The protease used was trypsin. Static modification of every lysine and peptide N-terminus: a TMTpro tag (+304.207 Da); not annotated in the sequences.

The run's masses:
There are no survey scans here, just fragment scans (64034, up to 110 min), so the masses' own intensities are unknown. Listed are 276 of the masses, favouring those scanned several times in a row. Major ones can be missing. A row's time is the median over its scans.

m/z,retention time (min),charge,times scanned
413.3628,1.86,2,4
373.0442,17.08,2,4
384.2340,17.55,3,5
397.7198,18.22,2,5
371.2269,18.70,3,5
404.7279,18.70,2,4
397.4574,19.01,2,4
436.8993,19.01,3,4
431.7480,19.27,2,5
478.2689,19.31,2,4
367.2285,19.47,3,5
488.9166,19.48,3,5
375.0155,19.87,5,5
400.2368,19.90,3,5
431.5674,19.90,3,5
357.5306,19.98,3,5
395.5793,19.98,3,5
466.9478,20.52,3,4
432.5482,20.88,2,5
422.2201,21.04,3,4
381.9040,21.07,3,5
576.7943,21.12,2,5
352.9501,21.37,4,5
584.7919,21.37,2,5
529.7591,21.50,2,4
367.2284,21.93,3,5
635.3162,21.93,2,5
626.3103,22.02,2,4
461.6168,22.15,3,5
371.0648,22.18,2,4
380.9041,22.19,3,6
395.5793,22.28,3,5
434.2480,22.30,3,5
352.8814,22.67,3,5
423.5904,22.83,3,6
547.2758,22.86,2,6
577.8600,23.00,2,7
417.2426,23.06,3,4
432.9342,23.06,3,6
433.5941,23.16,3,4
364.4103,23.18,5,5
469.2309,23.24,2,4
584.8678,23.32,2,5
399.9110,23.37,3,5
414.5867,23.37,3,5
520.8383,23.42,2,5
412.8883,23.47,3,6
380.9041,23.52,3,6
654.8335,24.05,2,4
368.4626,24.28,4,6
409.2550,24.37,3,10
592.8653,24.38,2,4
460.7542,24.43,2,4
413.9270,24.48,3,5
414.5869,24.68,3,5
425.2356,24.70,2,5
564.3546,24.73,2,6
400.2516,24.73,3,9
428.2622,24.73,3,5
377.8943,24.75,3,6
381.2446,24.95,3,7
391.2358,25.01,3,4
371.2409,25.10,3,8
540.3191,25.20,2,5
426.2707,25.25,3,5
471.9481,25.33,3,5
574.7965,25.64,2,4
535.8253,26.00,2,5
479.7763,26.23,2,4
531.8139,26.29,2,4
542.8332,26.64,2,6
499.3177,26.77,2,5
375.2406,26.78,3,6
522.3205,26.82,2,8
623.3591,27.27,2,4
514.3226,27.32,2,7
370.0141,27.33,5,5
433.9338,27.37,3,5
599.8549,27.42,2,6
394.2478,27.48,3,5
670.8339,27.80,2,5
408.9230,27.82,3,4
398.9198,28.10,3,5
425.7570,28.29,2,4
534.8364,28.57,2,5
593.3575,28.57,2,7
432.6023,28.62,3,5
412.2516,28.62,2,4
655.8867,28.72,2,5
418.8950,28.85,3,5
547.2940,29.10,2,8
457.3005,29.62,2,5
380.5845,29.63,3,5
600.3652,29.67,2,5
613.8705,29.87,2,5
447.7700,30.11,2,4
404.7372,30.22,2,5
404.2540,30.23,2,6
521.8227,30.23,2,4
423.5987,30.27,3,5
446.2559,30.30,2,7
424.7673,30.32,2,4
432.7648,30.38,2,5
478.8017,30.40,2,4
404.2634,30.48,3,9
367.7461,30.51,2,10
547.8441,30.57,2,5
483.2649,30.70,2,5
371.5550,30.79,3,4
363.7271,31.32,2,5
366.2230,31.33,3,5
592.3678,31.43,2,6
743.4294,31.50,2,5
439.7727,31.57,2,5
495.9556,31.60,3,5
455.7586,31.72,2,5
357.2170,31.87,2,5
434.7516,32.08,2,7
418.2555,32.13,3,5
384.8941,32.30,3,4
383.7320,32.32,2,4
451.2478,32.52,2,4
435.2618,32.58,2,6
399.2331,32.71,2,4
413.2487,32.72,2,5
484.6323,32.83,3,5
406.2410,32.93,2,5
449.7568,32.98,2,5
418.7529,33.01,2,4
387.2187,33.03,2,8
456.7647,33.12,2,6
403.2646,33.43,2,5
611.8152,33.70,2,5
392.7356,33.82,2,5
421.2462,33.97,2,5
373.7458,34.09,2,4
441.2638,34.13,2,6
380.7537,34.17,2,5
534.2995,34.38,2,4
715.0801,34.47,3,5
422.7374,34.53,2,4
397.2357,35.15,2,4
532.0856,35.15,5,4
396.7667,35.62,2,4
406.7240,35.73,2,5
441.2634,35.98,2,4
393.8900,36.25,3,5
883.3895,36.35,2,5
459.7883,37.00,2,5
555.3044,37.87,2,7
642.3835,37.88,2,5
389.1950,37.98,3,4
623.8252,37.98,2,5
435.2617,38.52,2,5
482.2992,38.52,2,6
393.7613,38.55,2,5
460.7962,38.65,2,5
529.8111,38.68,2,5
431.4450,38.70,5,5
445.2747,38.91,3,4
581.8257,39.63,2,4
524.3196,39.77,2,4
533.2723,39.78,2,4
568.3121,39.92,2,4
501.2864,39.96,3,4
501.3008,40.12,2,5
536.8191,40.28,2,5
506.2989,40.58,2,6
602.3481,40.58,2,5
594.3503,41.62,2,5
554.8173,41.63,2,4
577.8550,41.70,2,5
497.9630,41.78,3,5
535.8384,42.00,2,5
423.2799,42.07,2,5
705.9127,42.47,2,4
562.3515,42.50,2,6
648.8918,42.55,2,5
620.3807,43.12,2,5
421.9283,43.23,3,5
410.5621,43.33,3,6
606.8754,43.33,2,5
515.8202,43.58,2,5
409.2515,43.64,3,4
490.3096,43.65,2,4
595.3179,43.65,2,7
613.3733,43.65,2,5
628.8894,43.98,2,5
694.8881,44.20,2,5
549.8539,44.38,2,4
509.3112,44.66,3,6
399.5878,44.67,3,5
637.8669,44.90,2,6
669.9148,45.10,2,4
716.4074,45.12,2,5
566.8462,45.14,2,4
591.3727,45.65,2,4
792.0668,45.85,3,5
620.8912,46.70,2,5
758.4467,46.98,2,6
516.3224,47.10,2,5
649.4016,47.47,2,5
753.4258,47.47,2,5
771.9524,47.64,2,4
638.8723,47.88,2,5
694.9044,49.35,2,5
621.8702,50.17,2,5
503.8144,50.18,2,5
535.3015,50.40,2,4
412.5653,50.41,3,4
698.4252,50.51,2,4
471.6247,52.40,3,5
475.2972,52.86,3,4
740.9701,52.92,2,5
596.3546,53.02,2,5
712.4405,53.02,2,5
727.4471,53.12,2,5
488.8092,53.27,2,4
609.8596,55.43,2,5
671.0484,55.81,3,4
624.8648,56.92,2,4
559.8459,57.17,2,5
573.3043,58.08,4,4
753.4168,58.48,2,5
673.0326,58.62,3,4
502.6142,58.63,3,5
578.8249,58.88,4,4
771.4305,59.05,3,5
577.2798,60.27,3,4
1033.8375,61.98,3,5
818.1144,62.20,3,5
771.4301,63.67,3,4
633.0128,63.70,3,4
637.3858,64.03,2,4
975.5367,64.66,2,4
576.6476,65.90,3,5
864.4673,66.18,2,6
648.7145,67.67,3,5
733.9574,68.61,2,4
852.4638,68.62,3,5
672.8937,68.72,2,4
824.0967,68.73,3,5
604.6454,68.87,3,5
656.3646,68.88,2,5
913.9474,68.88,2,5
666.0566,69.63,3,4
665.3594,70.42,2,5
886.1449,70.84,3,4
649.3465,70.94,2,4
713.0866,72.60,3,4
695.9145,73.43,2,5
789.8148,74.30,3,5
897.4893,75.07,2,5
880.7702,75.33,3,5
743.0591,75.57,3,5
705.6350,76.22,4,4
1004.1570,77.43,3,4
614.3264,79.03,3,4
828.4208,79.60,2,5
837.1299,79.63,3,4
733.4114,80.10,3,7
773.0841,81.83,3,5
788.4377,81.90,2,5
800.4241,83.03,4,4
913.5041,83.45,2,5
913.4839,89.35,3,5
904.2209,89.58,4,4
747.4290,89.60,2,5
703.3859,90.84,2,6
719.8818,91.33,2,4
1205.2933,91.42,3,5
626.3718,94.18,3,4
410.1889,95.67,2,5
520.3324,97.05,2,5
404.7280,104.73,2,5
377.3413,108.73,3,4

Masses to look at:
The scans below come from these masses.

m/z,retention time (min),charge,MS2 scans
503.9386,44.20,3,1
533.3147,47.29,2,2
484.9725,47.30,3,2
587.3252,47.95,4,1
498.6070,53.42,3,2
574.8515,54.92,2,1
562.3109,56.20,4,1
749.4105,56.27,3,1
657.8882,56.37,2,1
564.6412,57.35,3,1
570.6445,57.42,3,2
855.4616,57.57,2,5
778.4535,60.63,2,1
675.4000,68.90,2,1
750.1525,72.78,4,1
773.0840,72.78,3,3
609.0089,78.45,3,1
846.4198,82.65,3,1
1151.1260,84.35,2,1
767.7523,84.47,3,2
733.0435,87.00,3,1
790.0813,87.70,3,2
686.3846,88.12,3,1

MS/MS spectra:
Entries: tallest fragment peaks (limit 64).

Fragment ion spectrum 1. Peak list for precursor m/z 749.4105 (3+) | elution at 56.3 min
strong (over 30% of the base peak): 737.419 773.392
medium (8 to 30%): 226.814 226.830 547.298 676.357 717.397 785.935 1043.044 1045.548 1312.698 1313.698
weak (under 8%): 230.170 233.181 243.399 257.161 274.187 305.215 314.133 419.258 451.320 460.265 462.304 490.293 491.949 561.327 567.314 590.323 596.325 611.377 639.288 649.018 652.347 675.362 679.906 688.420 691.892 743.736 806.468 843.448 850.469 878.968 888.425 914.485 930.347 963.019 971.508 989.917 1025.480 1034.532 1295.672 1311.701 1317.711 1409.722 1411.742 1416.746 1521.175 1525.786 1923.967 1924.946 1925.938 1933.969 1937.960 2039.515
Top hit: NAADIKHDPESWVR
Confidence in the match: firm, 99%
Matched peaks: {"257.161": "y2-NH3", "274.187": "y2", "305.215": "cleaved tag", "314.133": "internal PES", "419.258": "b1", "460.265": "y3", "462.304": "a2", "490.293": "b2", "547.298": "y4", "561.327": "b3", "611.377": "b6++", "676.357": "b4", "679.906": "b7++", "737.419": "b8++", "743.736": "precursor-NH3+++", "773.392": "y6", "843.448": "y11++", "850.469": "b10++", "878.968": "y12++", "888.425": "y7", "914.485": "y13++", "1025.480": "y8"}

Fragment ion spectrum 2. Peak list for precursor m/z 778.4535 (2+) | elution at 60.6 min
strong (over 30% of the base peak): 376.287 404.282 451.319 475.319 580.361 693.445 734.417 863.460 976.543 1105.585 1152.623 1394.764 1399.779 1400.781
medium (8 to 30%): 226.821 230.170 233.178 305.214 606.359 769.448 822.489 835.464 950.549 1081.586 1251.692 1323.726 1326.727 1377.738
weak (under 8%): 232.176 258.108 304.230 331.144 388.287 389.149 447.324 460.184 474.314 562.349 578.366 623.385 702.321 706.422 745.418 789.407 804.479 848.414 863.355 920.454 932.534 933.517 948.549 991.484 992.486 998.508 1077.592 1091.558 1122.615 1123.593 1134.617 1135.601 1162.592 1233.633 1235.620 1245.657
Top hit: VAMQEIEK
Confidence in the match: firm, 99%
Matched peaks: {"258.108": "internal QE", "305.214": "cleaved tag", "331.144": "internal AMQ", "376.287": "a1", "389.149": "internal MQE", "404.282": "b1", "447.324": "a2", "451.319": "y1", "460.184": "internal AMQE", "475.319": "b2", "562.349": "y2-H2O", "578.366": "a3", "580.361": "y2", "606.359": "b3", "693.445": "y3", "706.422": "a4", "734.417": "b4", "769.448": "precursor-H2O++", "804.479": "y4-H2O", "822.489": "y4", "835.464": "a5", "863.460": "b5", "932.534": "y5-H2O", "933.517": "y5-NH3", "948.549": "a6", "950.549": "y5", "976.543": "b6", "1077.592": "a7", "1081.586": "y6", "1105.585": "b7", "1134.617": "y7-H2O", "1135.601": "y7-NH3", "1152.623": "y7"}

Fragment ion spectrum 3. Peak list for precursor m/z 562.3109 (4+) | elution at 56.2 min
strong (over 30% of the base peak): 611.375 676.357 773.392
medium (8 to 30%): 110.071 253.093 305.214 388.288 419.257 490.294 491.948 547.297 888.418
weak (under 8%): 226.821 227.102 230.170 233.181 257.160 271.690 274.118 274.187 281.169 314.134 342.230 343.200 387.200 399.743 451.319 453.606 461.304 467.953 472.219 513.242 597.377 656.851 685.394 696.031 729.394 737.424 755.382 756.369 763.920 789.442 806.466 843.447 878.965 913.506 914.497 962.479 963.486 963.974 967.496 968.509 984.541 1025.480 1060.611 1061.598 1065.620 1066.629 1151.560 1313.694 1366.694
The same neutral mass as scan 1, in a different charge state and at about the same time. Shared peaks include scan 1's b8++, y2, y4, y6, y7, y8, y11++ and y12++.
Top hit: NAADIKHDPESWVR
Confidence in the match: firm, 99%
Matched peaks: {"110.071": "immonium H", "227.102": "internal PE", "253.093": "internal HD", "257.160": "y2-NH3", "274.118": "internal SW", "274.187": "y2", "305.214": "cleaved tag", "314.134": "internal PES", "387.200": "y6++", "419.257": "b1", "453.606": "b7+++", "490.294": "b2", "491.948": "b8+++", "513.242": "y8++", "547.297": "y4", "611.375": "b6++", "676.357": "b4", "685.394": "internal KHD", "729.394": "y9++", "737.424": "b8++", "755.382": "y6-H2O", "756.369": "y6-NH3", "773.392": "y6", "789.442": "b5", "843.447": "y11++", "878.965": "y12++", "888.418": "y7", "1025.480": "y8"}

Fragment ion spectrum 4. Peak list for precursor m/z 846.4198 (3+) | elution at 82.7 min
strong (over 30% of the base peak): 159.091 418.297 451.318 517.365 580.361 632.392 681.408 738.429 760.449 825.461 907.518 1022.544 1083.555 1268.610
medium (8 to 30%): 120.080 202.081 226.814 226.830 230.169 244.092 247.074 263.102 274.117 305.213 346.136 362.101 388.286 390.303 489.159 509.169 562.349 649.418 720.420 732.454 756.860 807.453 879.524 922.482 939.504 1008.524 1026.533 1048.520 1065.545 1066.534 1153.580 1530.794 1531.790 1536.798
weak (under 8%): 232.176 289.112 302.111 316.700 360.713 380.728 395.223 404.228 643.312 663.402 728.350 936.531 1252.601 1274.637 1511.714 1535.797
Top hit: LVDQFDMDWGSNSGTEK
Confidence in the match: firm, 99%
Matched peaks: {"120.080": "immonium F", "159.091": "immonium W", "202.081": "internal SN", "244.092": "internal DQ", "247.074": "internal DM", "263.102": "internal FD", "274.117": "internal DW-CO", "289.112": "internal SNS", "302.111": "internal DW", "305.213": "cleaved tag", "346.136": "internal GSNS", "360.713": "y4-H2O++", "362.101": "internal DMD", "390.303": "a1", "404.228": "y5-H2O++", "418.297": "b1", "451.318": "y1", "509.169": "internal FDMD", "517.365": "b2", "562.349": "y2-H2O", "580.361": "y2", "632.392": "b3", "663.402": "y3-H2O", "681.408": "y3", "720.420": "y4-H2O", "732.454": "a4", "738.429": "y4", "760.449": "b4", "807.453": "y5-H2O", "825.461": "y5", "879.524": "a5", "907.518": "b5", "922.482": "y6-NH3", "939.504": "y6", "1008.524": "y7-H2O", "1022.544": "b6", "1026.533": "y7", "1065.545": "y8-H2O", "1066.534": "y8-NH3", "1083.555": "y8", "1153.580": "b7", "1252.601": "y9-NH3", "1268.610": "b8", "1511.714": "b10"}

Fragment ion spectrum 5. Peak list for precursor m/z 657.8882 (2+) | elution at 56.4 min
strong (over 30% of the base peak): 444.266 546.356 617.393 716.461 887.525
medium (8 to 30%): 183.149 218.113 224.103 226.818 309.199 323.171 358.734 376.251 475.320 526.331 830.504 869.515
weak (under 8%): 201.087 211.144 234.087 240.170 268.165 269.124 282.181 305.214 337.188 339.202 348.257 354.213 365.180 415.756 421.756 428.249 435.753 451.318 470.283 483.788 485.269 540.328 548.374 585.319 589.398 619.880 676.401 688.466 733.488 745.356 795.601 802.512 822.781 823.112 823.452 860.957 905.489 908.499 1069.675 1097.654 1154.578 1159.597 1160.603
Top hit: AVAAVNGPIAQ
Confidence in the match: firm, 99%
Matched peaks: {"183.149": "internal PI-CO", "201.087": "y2-NH3", "211.144": "internal PI", "218.113": "y2", "268.165": "internal GPI", "269.124": "internal NGP", "282.181": "internal PIA", "305.214": "cleaved tag", "339.202": "internal GPIA", "348.257": "a1", "376.251": "b1", "428.249": "y4", "475.320": "b2", "485.269": "y5", "546.356": "b3", "589.398": "a4", "617.393": "b4", "688.466": "a5", "716.461": "b5", "802.512": "a6", "830.504": "b6", "869.515": "b7-H2O", "887.525": "b7", "1097.654": "b9"}

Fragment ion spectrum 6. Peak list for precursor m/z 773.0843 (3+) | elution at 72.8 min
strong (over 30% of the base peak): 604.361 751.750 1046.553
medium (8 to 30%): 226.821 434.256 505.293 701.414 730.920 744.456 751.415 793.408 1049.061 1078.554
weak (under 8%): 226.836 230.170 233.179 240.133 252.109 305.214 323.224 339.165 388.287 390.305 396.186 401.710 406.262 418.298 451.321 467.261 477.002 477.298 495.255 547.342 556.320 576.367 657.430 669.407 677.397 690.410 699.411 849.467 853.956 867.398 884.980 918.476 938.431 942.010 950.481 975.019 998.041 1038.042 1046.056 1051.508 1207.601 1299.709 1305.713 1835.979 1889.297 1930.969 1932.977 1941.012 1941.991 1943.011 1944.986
Top hit: IEMDTEKELANLM(+15.99)R
Confidence in the match: good, 90%
Matched peaks: {"305.214": "cleaved tag", "390.305": "a1", "418.298": "b1", "547.342": "b2", "556.320": "y5-CH4SO", "669.407": "y6-CH4SO", "751.750": "precursor-CH4SO+++", "793.408": "b4", "849.467": "b9++", "884.980": "b10++", "918.476": "y13-CH4SO++", "942.010": "b11++", "950.481": "y13++"}

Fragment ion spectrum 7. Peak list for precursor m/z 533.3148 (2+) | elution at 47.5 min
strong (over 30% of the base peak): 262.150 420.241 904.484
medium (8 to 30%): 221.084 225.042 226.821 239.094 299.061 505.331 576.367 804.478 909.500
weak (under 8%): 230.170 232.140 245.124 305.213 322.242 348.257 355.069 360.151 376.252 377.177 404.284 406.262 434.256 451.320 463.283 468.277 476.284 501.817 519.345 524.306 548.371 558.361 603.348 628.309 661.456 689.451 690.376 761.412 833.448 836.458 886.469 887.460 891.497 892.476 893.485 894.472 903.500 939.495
Top hit: ASLIDSR
Confidence in the match: firm, 99%
Matched peaks: {"245.124": "y2-NH3", "262.150": "y2", "305.213": "cleaved tag", "348.257": "a1", "360.151": "y3-NH3", "376.252": "b1", "377.177": "y3", "463.283": "b2", "524.306": "precursor-H2O++", "548.371": "a3", "558.361": "b3-H2O", "576.367": "b3", "603.348": "y5", "661.456": "a4", "689.451": "b4", "690.376": "y6", "804.478": "b5"}

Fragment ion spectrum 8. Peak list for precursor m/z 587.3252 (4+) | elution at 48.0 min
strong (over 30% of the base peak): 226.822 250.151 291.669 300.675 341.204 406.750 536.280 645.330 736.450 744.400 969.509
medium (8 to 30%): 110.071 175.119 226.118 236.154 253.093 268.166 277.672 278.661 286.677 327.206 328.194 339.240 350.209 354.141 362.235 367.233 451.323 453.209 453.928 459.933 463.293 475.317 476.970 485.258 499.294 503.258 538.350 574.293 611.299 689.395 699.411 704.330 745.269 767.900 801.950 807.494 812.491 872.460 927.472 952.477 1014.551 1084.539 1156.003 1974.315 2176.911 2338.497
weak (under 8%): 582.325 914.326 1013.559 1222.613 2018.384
Top hit: GHTVIIVTHDPQVAAQAER
Confidence in the match: firm, 99%
Matched peaks: {"110.071": "immonium H", "175.119": "y1", "226.118": "internal PQ", "250.151": "b2++", "253.093": "internal HD", "291.669": "b3-H2O++", "300.675": "b3++", "341.204": "b4-H2O++", "350.209": "b4++", "354.141": "internal THD", "362.235": "b1", "406.750": "b5++", "453.209": "internal VTHD", "459.933": "b10+++", "463.293": "b6++", "485.258": "y9++", "499.294": "b2", "503.258": "y4", "574.293": "y5", "582.325": "b3-H2O", "611.299": "y11++", "645.330": "y6", "689.395": "b10++", "699.411": "b4", "744.400": "y7", "767.900": "y14++", "801.950": "b12++", "812.491": "b5", "872.460": "y8", "952.477": "y9-NH3", "969.509": "y9", "1013.559": "b17-NH3++", "1084.539": "y10"}

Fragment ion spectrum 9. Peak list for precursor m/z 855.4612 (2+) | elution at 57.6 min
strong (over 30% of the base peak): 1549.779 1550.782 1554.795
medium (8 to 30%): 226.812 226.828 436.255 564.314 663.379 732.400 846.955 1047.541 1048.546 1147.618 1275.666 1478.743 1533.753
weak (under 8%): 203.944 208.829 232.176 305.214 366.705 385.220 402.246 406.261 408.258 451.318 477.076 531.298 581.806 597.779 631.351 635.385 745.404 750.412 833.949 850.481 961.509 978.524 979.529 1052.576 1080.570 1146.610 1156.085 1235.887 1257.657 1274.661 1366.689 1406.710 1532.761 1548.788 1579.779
Top hit: MQVSVETTQGLGR
Confidence in the match: firm, 99%
Matched peaks: {"305.214": "cleaved tag", "366.705": "y7++", "385.220": "y4-NH3", "402.246": "y4", "408.258": "a1", "436.255": "b1", "564.314": "b2", "631.351": "y6", "635.385": "a3", "663.379": "b3", "732.400": "y7", "750.412": "b4", "846.955": "precursor-NH3++", "978.524": "b6", "979.529": "b6 isotope", "1047.541": "y10", "1146.610": "y11", "1274.661": "y12"}

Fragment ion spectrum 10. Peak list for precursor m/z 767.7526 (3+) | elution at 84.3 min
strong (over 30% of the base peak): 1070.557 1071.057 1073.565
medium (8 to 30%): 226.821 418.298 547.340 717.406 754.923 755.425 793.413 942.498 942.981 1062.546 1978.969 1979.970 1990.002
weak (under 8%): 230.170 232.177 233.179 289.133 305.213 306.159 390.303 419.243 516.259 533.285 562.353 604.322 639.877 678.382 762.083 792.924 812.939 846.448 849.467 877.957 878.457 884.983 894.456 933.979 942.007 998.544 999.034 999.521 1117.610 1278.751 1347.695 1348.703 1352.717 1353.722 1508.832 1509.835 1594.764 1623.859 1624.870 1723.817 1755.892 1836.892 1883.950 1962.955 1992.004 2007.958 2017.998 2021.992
Against scan 6, this peptide measures about 16.00 Da lighter. The peaks in common include scan 6's b1, b2, b4, b9++, b10++ and b11++.
Top hit: IEMDTEKELANLMR
Confidence in the match: firm, 99%
Matched peaks: {"289.133": "y2-NH3", "305.213": "cleaved tag", "306.159": "y2", "390.303": "a1", "418.298": "b1", "419.243": "y3", "516.259": "y4-NH3", "533.285": "y4", "547.340": "b2", "604.322": "y5", "639.877": "y8++", "678.382": "b3", "717.406": "y6", "754.923": "y10++", "755.425": "y10++ isotope", "762.083": "precursor-NH3+++", "792.924": "b8++", "793.413": "b4", "846.448": "y7", "849.467": "b9++", "877.957": "y12++", "878.457": "y12++ isotope", "884.983": "b10++", "894.456": "b5", "942.007": "b11++", "998.544": "b12++", "1278.751": "y8", "1508.832": "y10", "1509.835": "y10 isotope", "1623.859": "y11", "1624.870": "y11 isotope", "1883.950": "y13"}

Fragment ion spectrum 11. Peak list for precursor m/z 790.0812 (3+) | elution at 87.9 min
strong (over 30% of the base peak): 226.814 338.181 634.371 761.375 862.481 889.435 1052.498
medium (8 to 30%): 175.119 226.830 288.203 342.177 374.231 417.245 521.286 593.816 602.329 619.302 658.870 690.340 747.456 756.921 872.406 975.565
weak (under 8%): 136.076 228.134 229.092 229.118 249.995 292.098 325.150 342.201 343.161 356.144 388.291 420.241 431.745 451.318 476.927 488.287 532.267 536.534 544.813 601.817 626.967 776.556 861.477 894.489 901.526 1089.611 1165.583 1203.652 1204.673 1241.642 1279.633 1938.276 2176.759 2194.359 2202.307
Top hit: SELLDINNLYQAASDEIR
Confidence in the match: firm, 99%
Matched peaks: {"136.076": "immonium Y", "175.119": "y1", "228.134": "internal IN", "229.092": "internal NN", "229.118": "internal LD", "288.203": "y2", "342.177": "internal INN", "342.201": "internal LLD", "343.161": "internal DIN", "417.245": "y3", "521.286": "b2", "532.267": "y4", "619.302": "y5", "634.371": "b3", "690.340": "y6", "747.456": "b4", "761.375": "y7", "862.481": "b5", "872.406": "y8-NH3", "889.435": "y8", "975.565": "b6", "1052.498": "y9", "1089.611": "b7", "1165.583": "y10", "1203.652": "b8", "1279.633": "y11"}

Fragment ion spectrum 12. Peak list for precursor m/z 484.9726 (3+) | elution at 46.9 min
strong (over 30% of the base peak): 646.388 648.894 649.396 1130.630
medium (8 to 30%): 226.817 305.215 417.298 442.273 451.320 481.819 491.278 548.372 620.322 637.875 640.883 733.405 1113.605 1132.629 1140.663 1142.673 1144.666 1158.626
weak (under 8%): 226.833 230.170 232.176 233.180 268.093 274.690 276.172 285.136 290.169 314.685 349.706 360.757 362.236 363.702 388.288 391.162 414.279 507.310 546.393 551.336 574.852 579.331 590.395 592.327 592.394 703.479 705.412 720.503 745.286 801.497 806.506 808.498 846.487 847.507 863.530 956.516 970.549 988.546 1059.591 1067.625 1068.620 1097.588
Top hit: GEEILKR
Confidence in the match: fair, 70%
Other candidates: something unlisted (speculative, 30%)
Matched peaks: {"305.215": "cleaved tag", "360.757": "y3++", "362.236": "b1", "417.298": "y4++", "481.819": "y5++", "491.278": "b2", "590.395": "y2-NH3", "592.327": "a3", "620.322": "b3", "703.479": "y3-NH3", "705.412": "a4", "720.503": "y3", "733.405": "b4", "846.487": "b5"}

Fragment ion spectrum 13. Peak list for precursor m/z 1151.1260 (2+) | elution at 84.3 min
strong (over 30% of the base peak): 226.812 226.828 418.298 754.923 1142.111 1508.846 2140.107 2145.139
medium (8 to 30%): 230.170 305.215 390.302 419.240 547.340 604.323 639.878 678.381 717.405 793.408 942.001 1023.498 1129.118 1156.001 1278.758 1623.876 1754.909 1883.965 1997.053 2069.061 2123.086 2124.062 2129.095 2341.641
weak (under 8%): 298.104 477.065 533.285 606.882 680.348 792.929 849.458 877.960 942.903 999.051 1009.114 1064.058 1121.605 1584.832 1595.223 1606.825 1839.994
The same neutral mass as scan 10, at another charge and at about the same time. Recurring here: scan 10's y6, y8, y8++, y10, y10++, y11, y12++ and y13.
Top hit: IEMDTEKELANLMR
Confidence in the match: firm, 99%
Matched peaks: {"305.215": "cleaved tag", "390.302": "a1", "418.298": "b1", "419.240": "y3", "533.285": "y4", "547.340": "b2", "604.323": "y5", "639.878": "y8++", "678.381": "b3", "717.405": "y6", "754.923": "y10++", "792.929": "b8++", "793.408": "b4", "849.458": "b9++", "877.960": "y12++", "942.001": "b11++", "1023.498": "b6", "1064.058": "b13++", "1142.111": "precursor-H2O++", "1278.758": "y8", "1508.846": "y10", "1584.832": "b8", "1606.825": "y11-NH3", "1623.876": "y11", "1754.909": "y12", "1883.965": "y13"}

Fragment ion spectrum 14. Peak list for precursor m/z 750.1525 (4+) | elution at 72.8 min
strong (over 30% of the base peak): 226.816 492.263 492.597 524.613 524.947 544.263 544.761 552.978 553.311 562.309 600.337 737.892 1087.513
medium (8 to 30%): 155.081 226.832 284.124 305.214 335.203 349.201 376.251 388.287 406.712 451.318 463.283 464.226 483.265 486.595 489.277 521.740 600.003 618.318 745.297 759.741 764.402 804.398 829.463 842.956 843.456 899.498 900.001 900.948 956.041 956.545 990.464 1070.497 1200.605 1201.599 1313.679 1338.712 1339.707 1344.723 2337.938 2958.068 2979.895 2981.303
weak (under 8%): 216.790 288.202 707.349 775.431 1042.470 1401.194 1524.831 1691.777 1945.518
Top hit: ASPHDDDKPILLPGEWEVNTR
Confidence in the match: firm, 99%
Matched peaks: {"155.081": "internal PG", "284.124": "internal PGE", "305.214": "cleaved tag", "349.201": "b4++", "376.251": "b1", "406.712": "b5++", "463.283": "b2", "464.226": "b6++", "489.277": "y4", "492.263": "b8+++", "492.597": "b8+++ isotope", "521.740": "b7++", "524.613": "b9+++", "524.947": "b9+++ isotope", "544.263": "y9++", "544.761": "y9++ isotope", "562.309": "b10+++", "600.003": "b11+++", "600.337": "b11+++ isotope", "618.318": "y5", "737.892": "b8++", "804.398": "y6", "842.956": "b10++", "843.456": "b10++ isotope", "899.498": "b11++", "900.001": "b11++ isotope", "956.041": "b12++", "956.545": "b12++ isotope", "990.464": "y8", "1042.470": "b7", "1070.497": "y9-NH3", "1087.513": "y9", "1200.605": "y10", "1313.679": "y11"}

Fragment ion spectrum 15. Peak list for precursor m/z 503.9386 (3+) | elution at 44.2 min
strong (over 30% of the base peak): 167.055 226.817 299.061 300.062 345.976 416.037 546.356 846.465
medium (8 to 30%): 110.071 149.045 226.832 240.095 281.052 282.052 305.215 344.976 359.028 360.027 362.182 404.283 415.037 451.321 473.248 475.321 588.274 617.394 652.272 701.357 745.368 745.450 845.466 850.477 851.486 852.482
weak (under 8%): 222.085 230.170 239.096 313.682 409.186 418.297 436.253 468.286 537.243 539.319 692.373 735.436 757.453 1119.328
Top hit: VAAAQLDQSM(+15.99)R
Confidence in the match: good, 90%
Matched peaks: {"305.215": "cleaved tag", "404.283": "b1", "409.186": "y3", "473.248": "y4-CH4SO", "475.321": "b2", "537.243": "y4", "546.356": "b3", "588.274": "y5-CH4SO", "617.394": "b4", "652.272": "y5", "701.357": "y6-CH4SO", "745.450": "b5"}

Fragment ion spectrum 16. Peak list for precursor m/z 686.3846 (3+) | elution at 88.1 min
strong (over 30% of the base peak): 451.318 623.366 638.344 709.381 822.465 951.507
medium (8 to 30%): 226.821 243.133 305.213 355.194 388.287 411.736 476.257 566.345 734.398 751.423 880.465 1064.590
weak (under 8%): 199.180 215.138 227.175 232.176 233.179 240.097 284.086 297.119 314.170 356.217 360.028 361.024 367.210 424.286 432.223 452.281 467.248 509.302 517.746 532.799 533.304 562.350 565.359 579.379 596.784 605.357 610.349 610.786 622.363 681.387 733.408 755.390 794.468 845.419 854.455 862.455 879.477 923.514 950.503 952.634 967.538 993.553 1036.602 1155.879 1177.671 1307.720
Top hit: FGEAIELLEQGDK
Confidence in the match: firm, 99%
Matched peaks: {"199.180": "internal LL-CO", "215.138": "internal IE-CO", "227.175": "internal LL", "243.133": "internal IE", "305.213": "cleaved tag", "314.170": "internal EAI", "356.217": "internal IEL", "367.210": "y4-H2O++", "424.286": "a1", "432.223": "y5-NH3++", "451.318": "y1", "452.281": "b1", "509.302": "b2", "566.345": "y2", "605.357": "y3-H2O", "610.349": "a3", "623.366": "y3", "638.344": "b3", "681.387": "a4", "709.381": "b4", "733.408": "y4-H2O", "734.398": "y4-NH3", "751.423": "y4", "794.468": "a5", "822.465": "b5", "862.455": "y5-H2O", "880.465": "y5", "923.514": "a6", "951.507": "b6", "993.553": "y6", "1036.602": "a7", "1064.590": "b7", "1177.671": "b8"}

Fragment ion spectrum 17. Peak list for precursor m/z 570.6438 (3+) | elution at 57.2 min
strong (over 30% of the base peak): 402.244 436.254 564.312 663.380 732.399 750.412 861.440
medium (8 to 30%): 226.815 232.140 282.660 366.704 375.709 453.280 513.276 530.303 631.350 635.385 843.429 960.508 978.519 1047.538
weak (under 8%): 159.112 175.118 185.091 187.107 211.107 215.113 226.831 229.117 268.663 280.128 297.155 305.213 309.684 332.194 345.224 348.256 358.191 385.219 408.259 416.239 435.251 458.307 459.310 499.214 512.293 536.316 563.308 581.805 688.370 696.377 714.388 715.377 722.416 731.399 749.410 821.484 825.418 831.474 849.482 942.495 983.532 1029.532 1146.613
Same neutral mass as scan 9, at another charge and at about the same time. Shared peaks include that scan's b4, b6, y4, y6, y7, y7++, y10 and y11.
Top hit: MQVSVETTQGLGR
Confidence in the match: firm, 99%
Matched peaks: {"159.112": "internal VS-CO", "175.118": "y1", "187.107": "internal VS", "211.107": "internal VE-H2O", "215.113": "y2-NH3", "229.117": "internal VE", "232.140": "y2", "305.213": "cleaved tag", "345.224": "y3", "358.191": "y7-NH3++", "366.704": "y7++", "385.219": "y4-NH3", "402.244": "y4", "408.259": "a1", "436.254": "b1", "513.276": "y5-NH3", "530.303": "y5", "536.316": "a2", "564.312": "b2", "631.350": "y6", "635.385": "a3", "663.380": "b3", "714.388": "y7-H2O", "715.377": "y7-NH3", "722.416": "a4", "732.399": "y7", "750.412": "b4", "821.484": "a5", "831.474": "b5-H2O", "843.429": "y8-H2O", "849.482": "b5", "861.440": "y8", "942.495": "y9-H2O", "960.508": "y9", "978.519": "b6", "1029.532": "y10-H2O", "1047.538": "y10", "1146.613": "y11"}

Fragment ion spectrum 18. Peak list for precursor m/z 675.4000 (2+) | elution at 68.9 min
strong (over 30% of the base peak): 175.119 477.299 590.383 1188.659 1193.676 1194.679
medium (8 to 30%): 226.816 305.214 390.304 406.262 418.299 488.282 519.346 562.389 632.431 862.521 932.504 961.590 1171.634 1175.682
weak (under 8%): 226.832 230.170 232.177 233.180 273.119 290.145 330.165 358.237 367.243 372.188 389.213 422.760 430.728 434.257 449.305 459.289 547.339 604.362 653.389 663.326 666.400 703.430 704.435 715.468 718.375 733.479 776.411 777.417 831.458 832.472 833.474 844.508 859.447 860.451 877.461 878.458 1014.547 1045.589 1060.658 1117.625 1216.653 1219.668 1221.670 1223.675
Top hit: ITITEVVDR
Confidence in the match: firm, 99%
Matched peaks: {"175.119": "y1", "273.119": "y2-NH3", "290.145": "y2", "305.214": "cleaved tag", "330.165": "internal TEV", "372.188": "y3-NH3", "389.213": "y3", "390.304": "a1", "418.299": "b1", "488.282": "y4", "519.346": "b2", "632.431": "b3", "666.400": "precursor-H2O++", "715.468": "b4-H2O", "718.375": "y6", "733.479": "b4", "831.458": "y7", "844.508": "b5-H2O", "862.521": "b5", "932.504": "y8", "961.590": "b6", "1060.658": "b7", "1175.682": "b8"}

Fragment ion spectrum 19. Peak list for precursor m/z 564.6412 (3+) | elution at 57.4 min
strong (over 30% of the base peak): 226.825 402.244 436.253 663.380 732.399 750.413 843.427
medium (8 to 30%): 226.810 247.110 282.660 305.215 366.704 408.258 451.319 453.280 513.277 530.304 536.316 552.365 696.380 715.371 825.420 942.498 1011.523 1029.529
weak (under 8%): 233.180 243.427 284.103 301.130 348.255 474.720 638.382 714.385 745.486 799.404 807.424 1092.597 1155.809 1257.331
Top hit: MQVSVE(-18.01)TTQGLGR
Confidence in the match: speculative, 35%
Other candidates: MQVSVETT(-18.01)QGLGR (speculative, 30%); MQVSVET(-18.01)TQGLGR (speculative, 25%)
Localization is not certain.
Matched peaks (best match): {"305.215": "cleaved tag", "366.704": "y7++", "402.244": "y4", "408.258": "a1", "436.253": "b1", "513.277": "y5-NH3", "530.304": "y5", "536.316": "a2", "663.380": "b3", "714.385": "y7-H2O", "715.371": "y7-NH3", "732.399": "y7", "750.413": "b4", "825.420": "y8-H2O", "843.427": "y8", "942.498": "y9", "1011.523": "y10-H2O", "1029.529": "y10"}

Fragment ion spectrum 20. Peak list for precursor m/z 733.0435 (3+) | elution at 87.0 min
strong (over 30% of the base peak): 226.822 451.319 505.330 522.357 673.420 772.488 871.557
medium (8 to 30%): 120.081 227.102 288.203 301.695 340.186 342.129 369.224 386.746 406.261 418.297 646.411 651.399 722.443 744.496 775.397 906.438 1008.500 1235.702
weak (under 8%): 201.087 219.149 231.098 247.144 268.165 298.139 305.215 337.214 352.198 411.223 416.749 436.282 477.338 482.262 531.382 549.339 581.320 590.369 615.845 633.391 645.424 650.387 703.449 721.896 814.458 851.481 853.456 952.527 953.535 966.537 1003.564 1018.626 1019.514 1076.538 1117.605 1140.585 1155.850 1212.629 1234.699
Top hit: LMTN(+0.98)GGEIGLMSLDGDLR
Confidence in the match: fair, 80%
Other candidates: something unlisted (speculative, 20%)
Matched peaks: {"288.203": "y2", "305.215": "cleaved tag", "418.297": "b1", "549.339": "b2", "650.387": "b3", "775.397": "y7", "906.438": "y8", "1008.500": "b7", "1019.514": "y9", "1076.538": "y10"}

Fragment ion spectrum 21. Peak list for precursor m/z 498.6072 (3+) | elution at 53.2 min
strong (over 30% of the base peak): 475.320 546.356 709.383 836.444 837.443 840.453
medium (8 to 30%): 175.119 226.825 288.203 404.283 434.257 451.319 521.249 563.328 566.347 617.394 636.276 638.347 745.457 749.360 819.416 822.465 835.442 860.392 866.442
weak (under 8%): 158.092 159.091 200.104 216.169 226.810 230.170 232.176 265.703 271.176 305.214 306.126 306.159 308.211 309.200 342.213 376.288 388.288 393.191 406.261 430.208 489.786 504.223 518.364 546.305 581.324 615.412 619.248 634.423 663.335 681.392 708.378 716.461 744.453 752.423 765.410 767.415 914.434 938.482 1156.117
Against scan 15, the neutral mass is about 15.99 Da lighter. Shared peaks include scan 15's b1, b2, b3, b4 and b5. Shifted by that mass: scan 15's y3 to 393.191, y4 to 521.249, y5 to 636.276.
Top hit: VAAAQLDQSMR
Confidence in the match: firm, 99%
Matched peaks: {"158.092": "y1-NH3", "175.119": "y1", "305.214": "cleaved tag", "306.159": "y2", "376.288": "a1", "393.191": "y3", "404.283": "b1", "430.208": "y7-H2O++", "475.320": "b2", "504.223": "y4-NH3", "518.364": "a3", "521.249": "y4", "546.356": "b3", "617.394": "b4", "619.248": "y5-NH3", "636.276": "y5", "745.457": "b5", "749.360": "y6", "860.392": "y7-NH3"}

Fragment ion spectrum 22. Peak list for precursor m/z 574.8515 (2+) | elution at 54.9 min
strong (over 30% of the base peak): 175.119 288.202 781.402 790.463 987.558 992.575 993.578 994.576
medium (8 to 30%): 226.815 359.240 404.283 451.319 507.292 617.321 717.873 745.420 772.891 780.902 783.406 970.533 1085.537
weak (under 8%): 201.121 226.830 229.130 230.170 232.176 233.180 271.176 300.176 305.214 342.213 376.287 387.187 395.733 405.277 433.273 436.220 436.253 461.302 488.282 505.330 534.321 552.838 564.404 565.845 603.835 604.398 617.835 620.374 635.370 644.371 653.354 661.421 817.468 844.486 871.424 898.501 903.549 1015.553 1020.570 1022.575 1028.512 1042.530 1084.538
Top hit: VTVGELAR
Confidence in the match: firm, 99%
Matched peaks: {"175.119": "y1", "229.130": "y2-NH3", "305.214": "cleaved tag", "342.213": "y3-NH3", "359.240": "y3", "376.287": "a1", "387.187": "internal TVGE", "404.283": "b1", "488.282": "y4", "505.330": "b2", "565.845": "precursor-H2O++", "604.398": "b3", "644.371": "y6", "661.421": "b4", "745.420": "y7", "790.463": "b5", "903.549": "b6"}

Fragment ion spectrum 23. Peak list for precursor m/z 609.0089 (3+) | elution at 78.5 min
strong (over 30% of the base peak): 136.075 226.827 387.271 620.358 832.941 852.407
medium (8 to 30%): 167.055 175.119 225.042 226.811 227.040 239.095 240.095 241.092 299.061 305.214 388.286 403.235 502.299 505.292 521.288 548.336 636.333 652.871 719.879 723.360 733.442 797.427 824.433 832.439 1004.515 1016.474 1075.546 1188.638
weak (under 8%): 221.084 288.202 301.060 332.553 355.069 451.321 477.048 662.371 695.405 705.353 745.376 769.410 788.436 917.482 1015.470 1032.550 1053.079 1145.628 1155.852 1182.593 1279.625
Top hit: SEVLASEFRDVLR
Confidence in the match: firm, 99%
Matched peaks: {"175.119": "y1", "288.202": "y2", "305.214": "cleaved tag", "387.271": "y3", "403.235": "y6++", "502.299": "y4", "521.288": "b2", "620.358": "b3", "652.871": "y11++", "662.371": "b9++", "719.879": "b10++", "733.442": "b4", "769.410": "b11++", "788.436": "y6-NH3", "917.482": "y7-NH3", "1004.515": "y8-NH3", "1075.546": "y9-NH3", "1188.638": "y10-NH3"}

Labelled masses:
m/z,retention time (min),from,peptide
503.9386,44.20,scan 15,VAAAQLDQSM(+15.99)R
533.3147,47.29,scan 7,ASLIDSR
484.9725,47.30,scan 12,GEEILKR (uncertain)
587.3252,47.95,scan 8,GHTVIIVTHDPQVAAQAER
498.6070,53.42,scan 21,VAAAQLDQSMR
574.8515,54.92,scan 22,VTVGELAR
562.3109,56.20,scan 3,NAADIKHDPESWVR
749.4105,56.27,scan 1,NAADIKHDPESWVR
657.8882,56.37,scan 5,AVAAVNGPIAQ
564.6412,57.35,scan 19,MQVSVE(-18.01)TTQGLGR (site uncertain)
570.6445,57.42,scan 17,MQVSVETTQGLGR
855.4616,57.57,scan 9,MQVSVETTQGLGR
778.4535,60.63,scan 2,VAMQEIEK
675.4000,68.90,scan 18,ITITEVVDR
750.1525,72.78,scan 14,ASPHDDDKPILLPGEWEVNTR
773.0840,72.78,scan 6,IEMDTEKELANLM(+15.99)R
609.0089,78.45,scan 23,SEVLASEFRDVLR
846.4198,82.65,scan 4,LVDQFDMDWGSNSGTEK
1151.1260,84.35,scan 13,IEMDTEKELANLMR
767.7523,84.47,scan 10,IEMDTEKELANLMR
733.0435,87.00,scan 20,LMTN(+0.98)GGEIGLMSLDGDLR (uncertain)
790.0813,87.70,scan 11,SELLDINNLYQAASDEIR
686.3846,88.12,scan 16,FGEAIELLEQGDK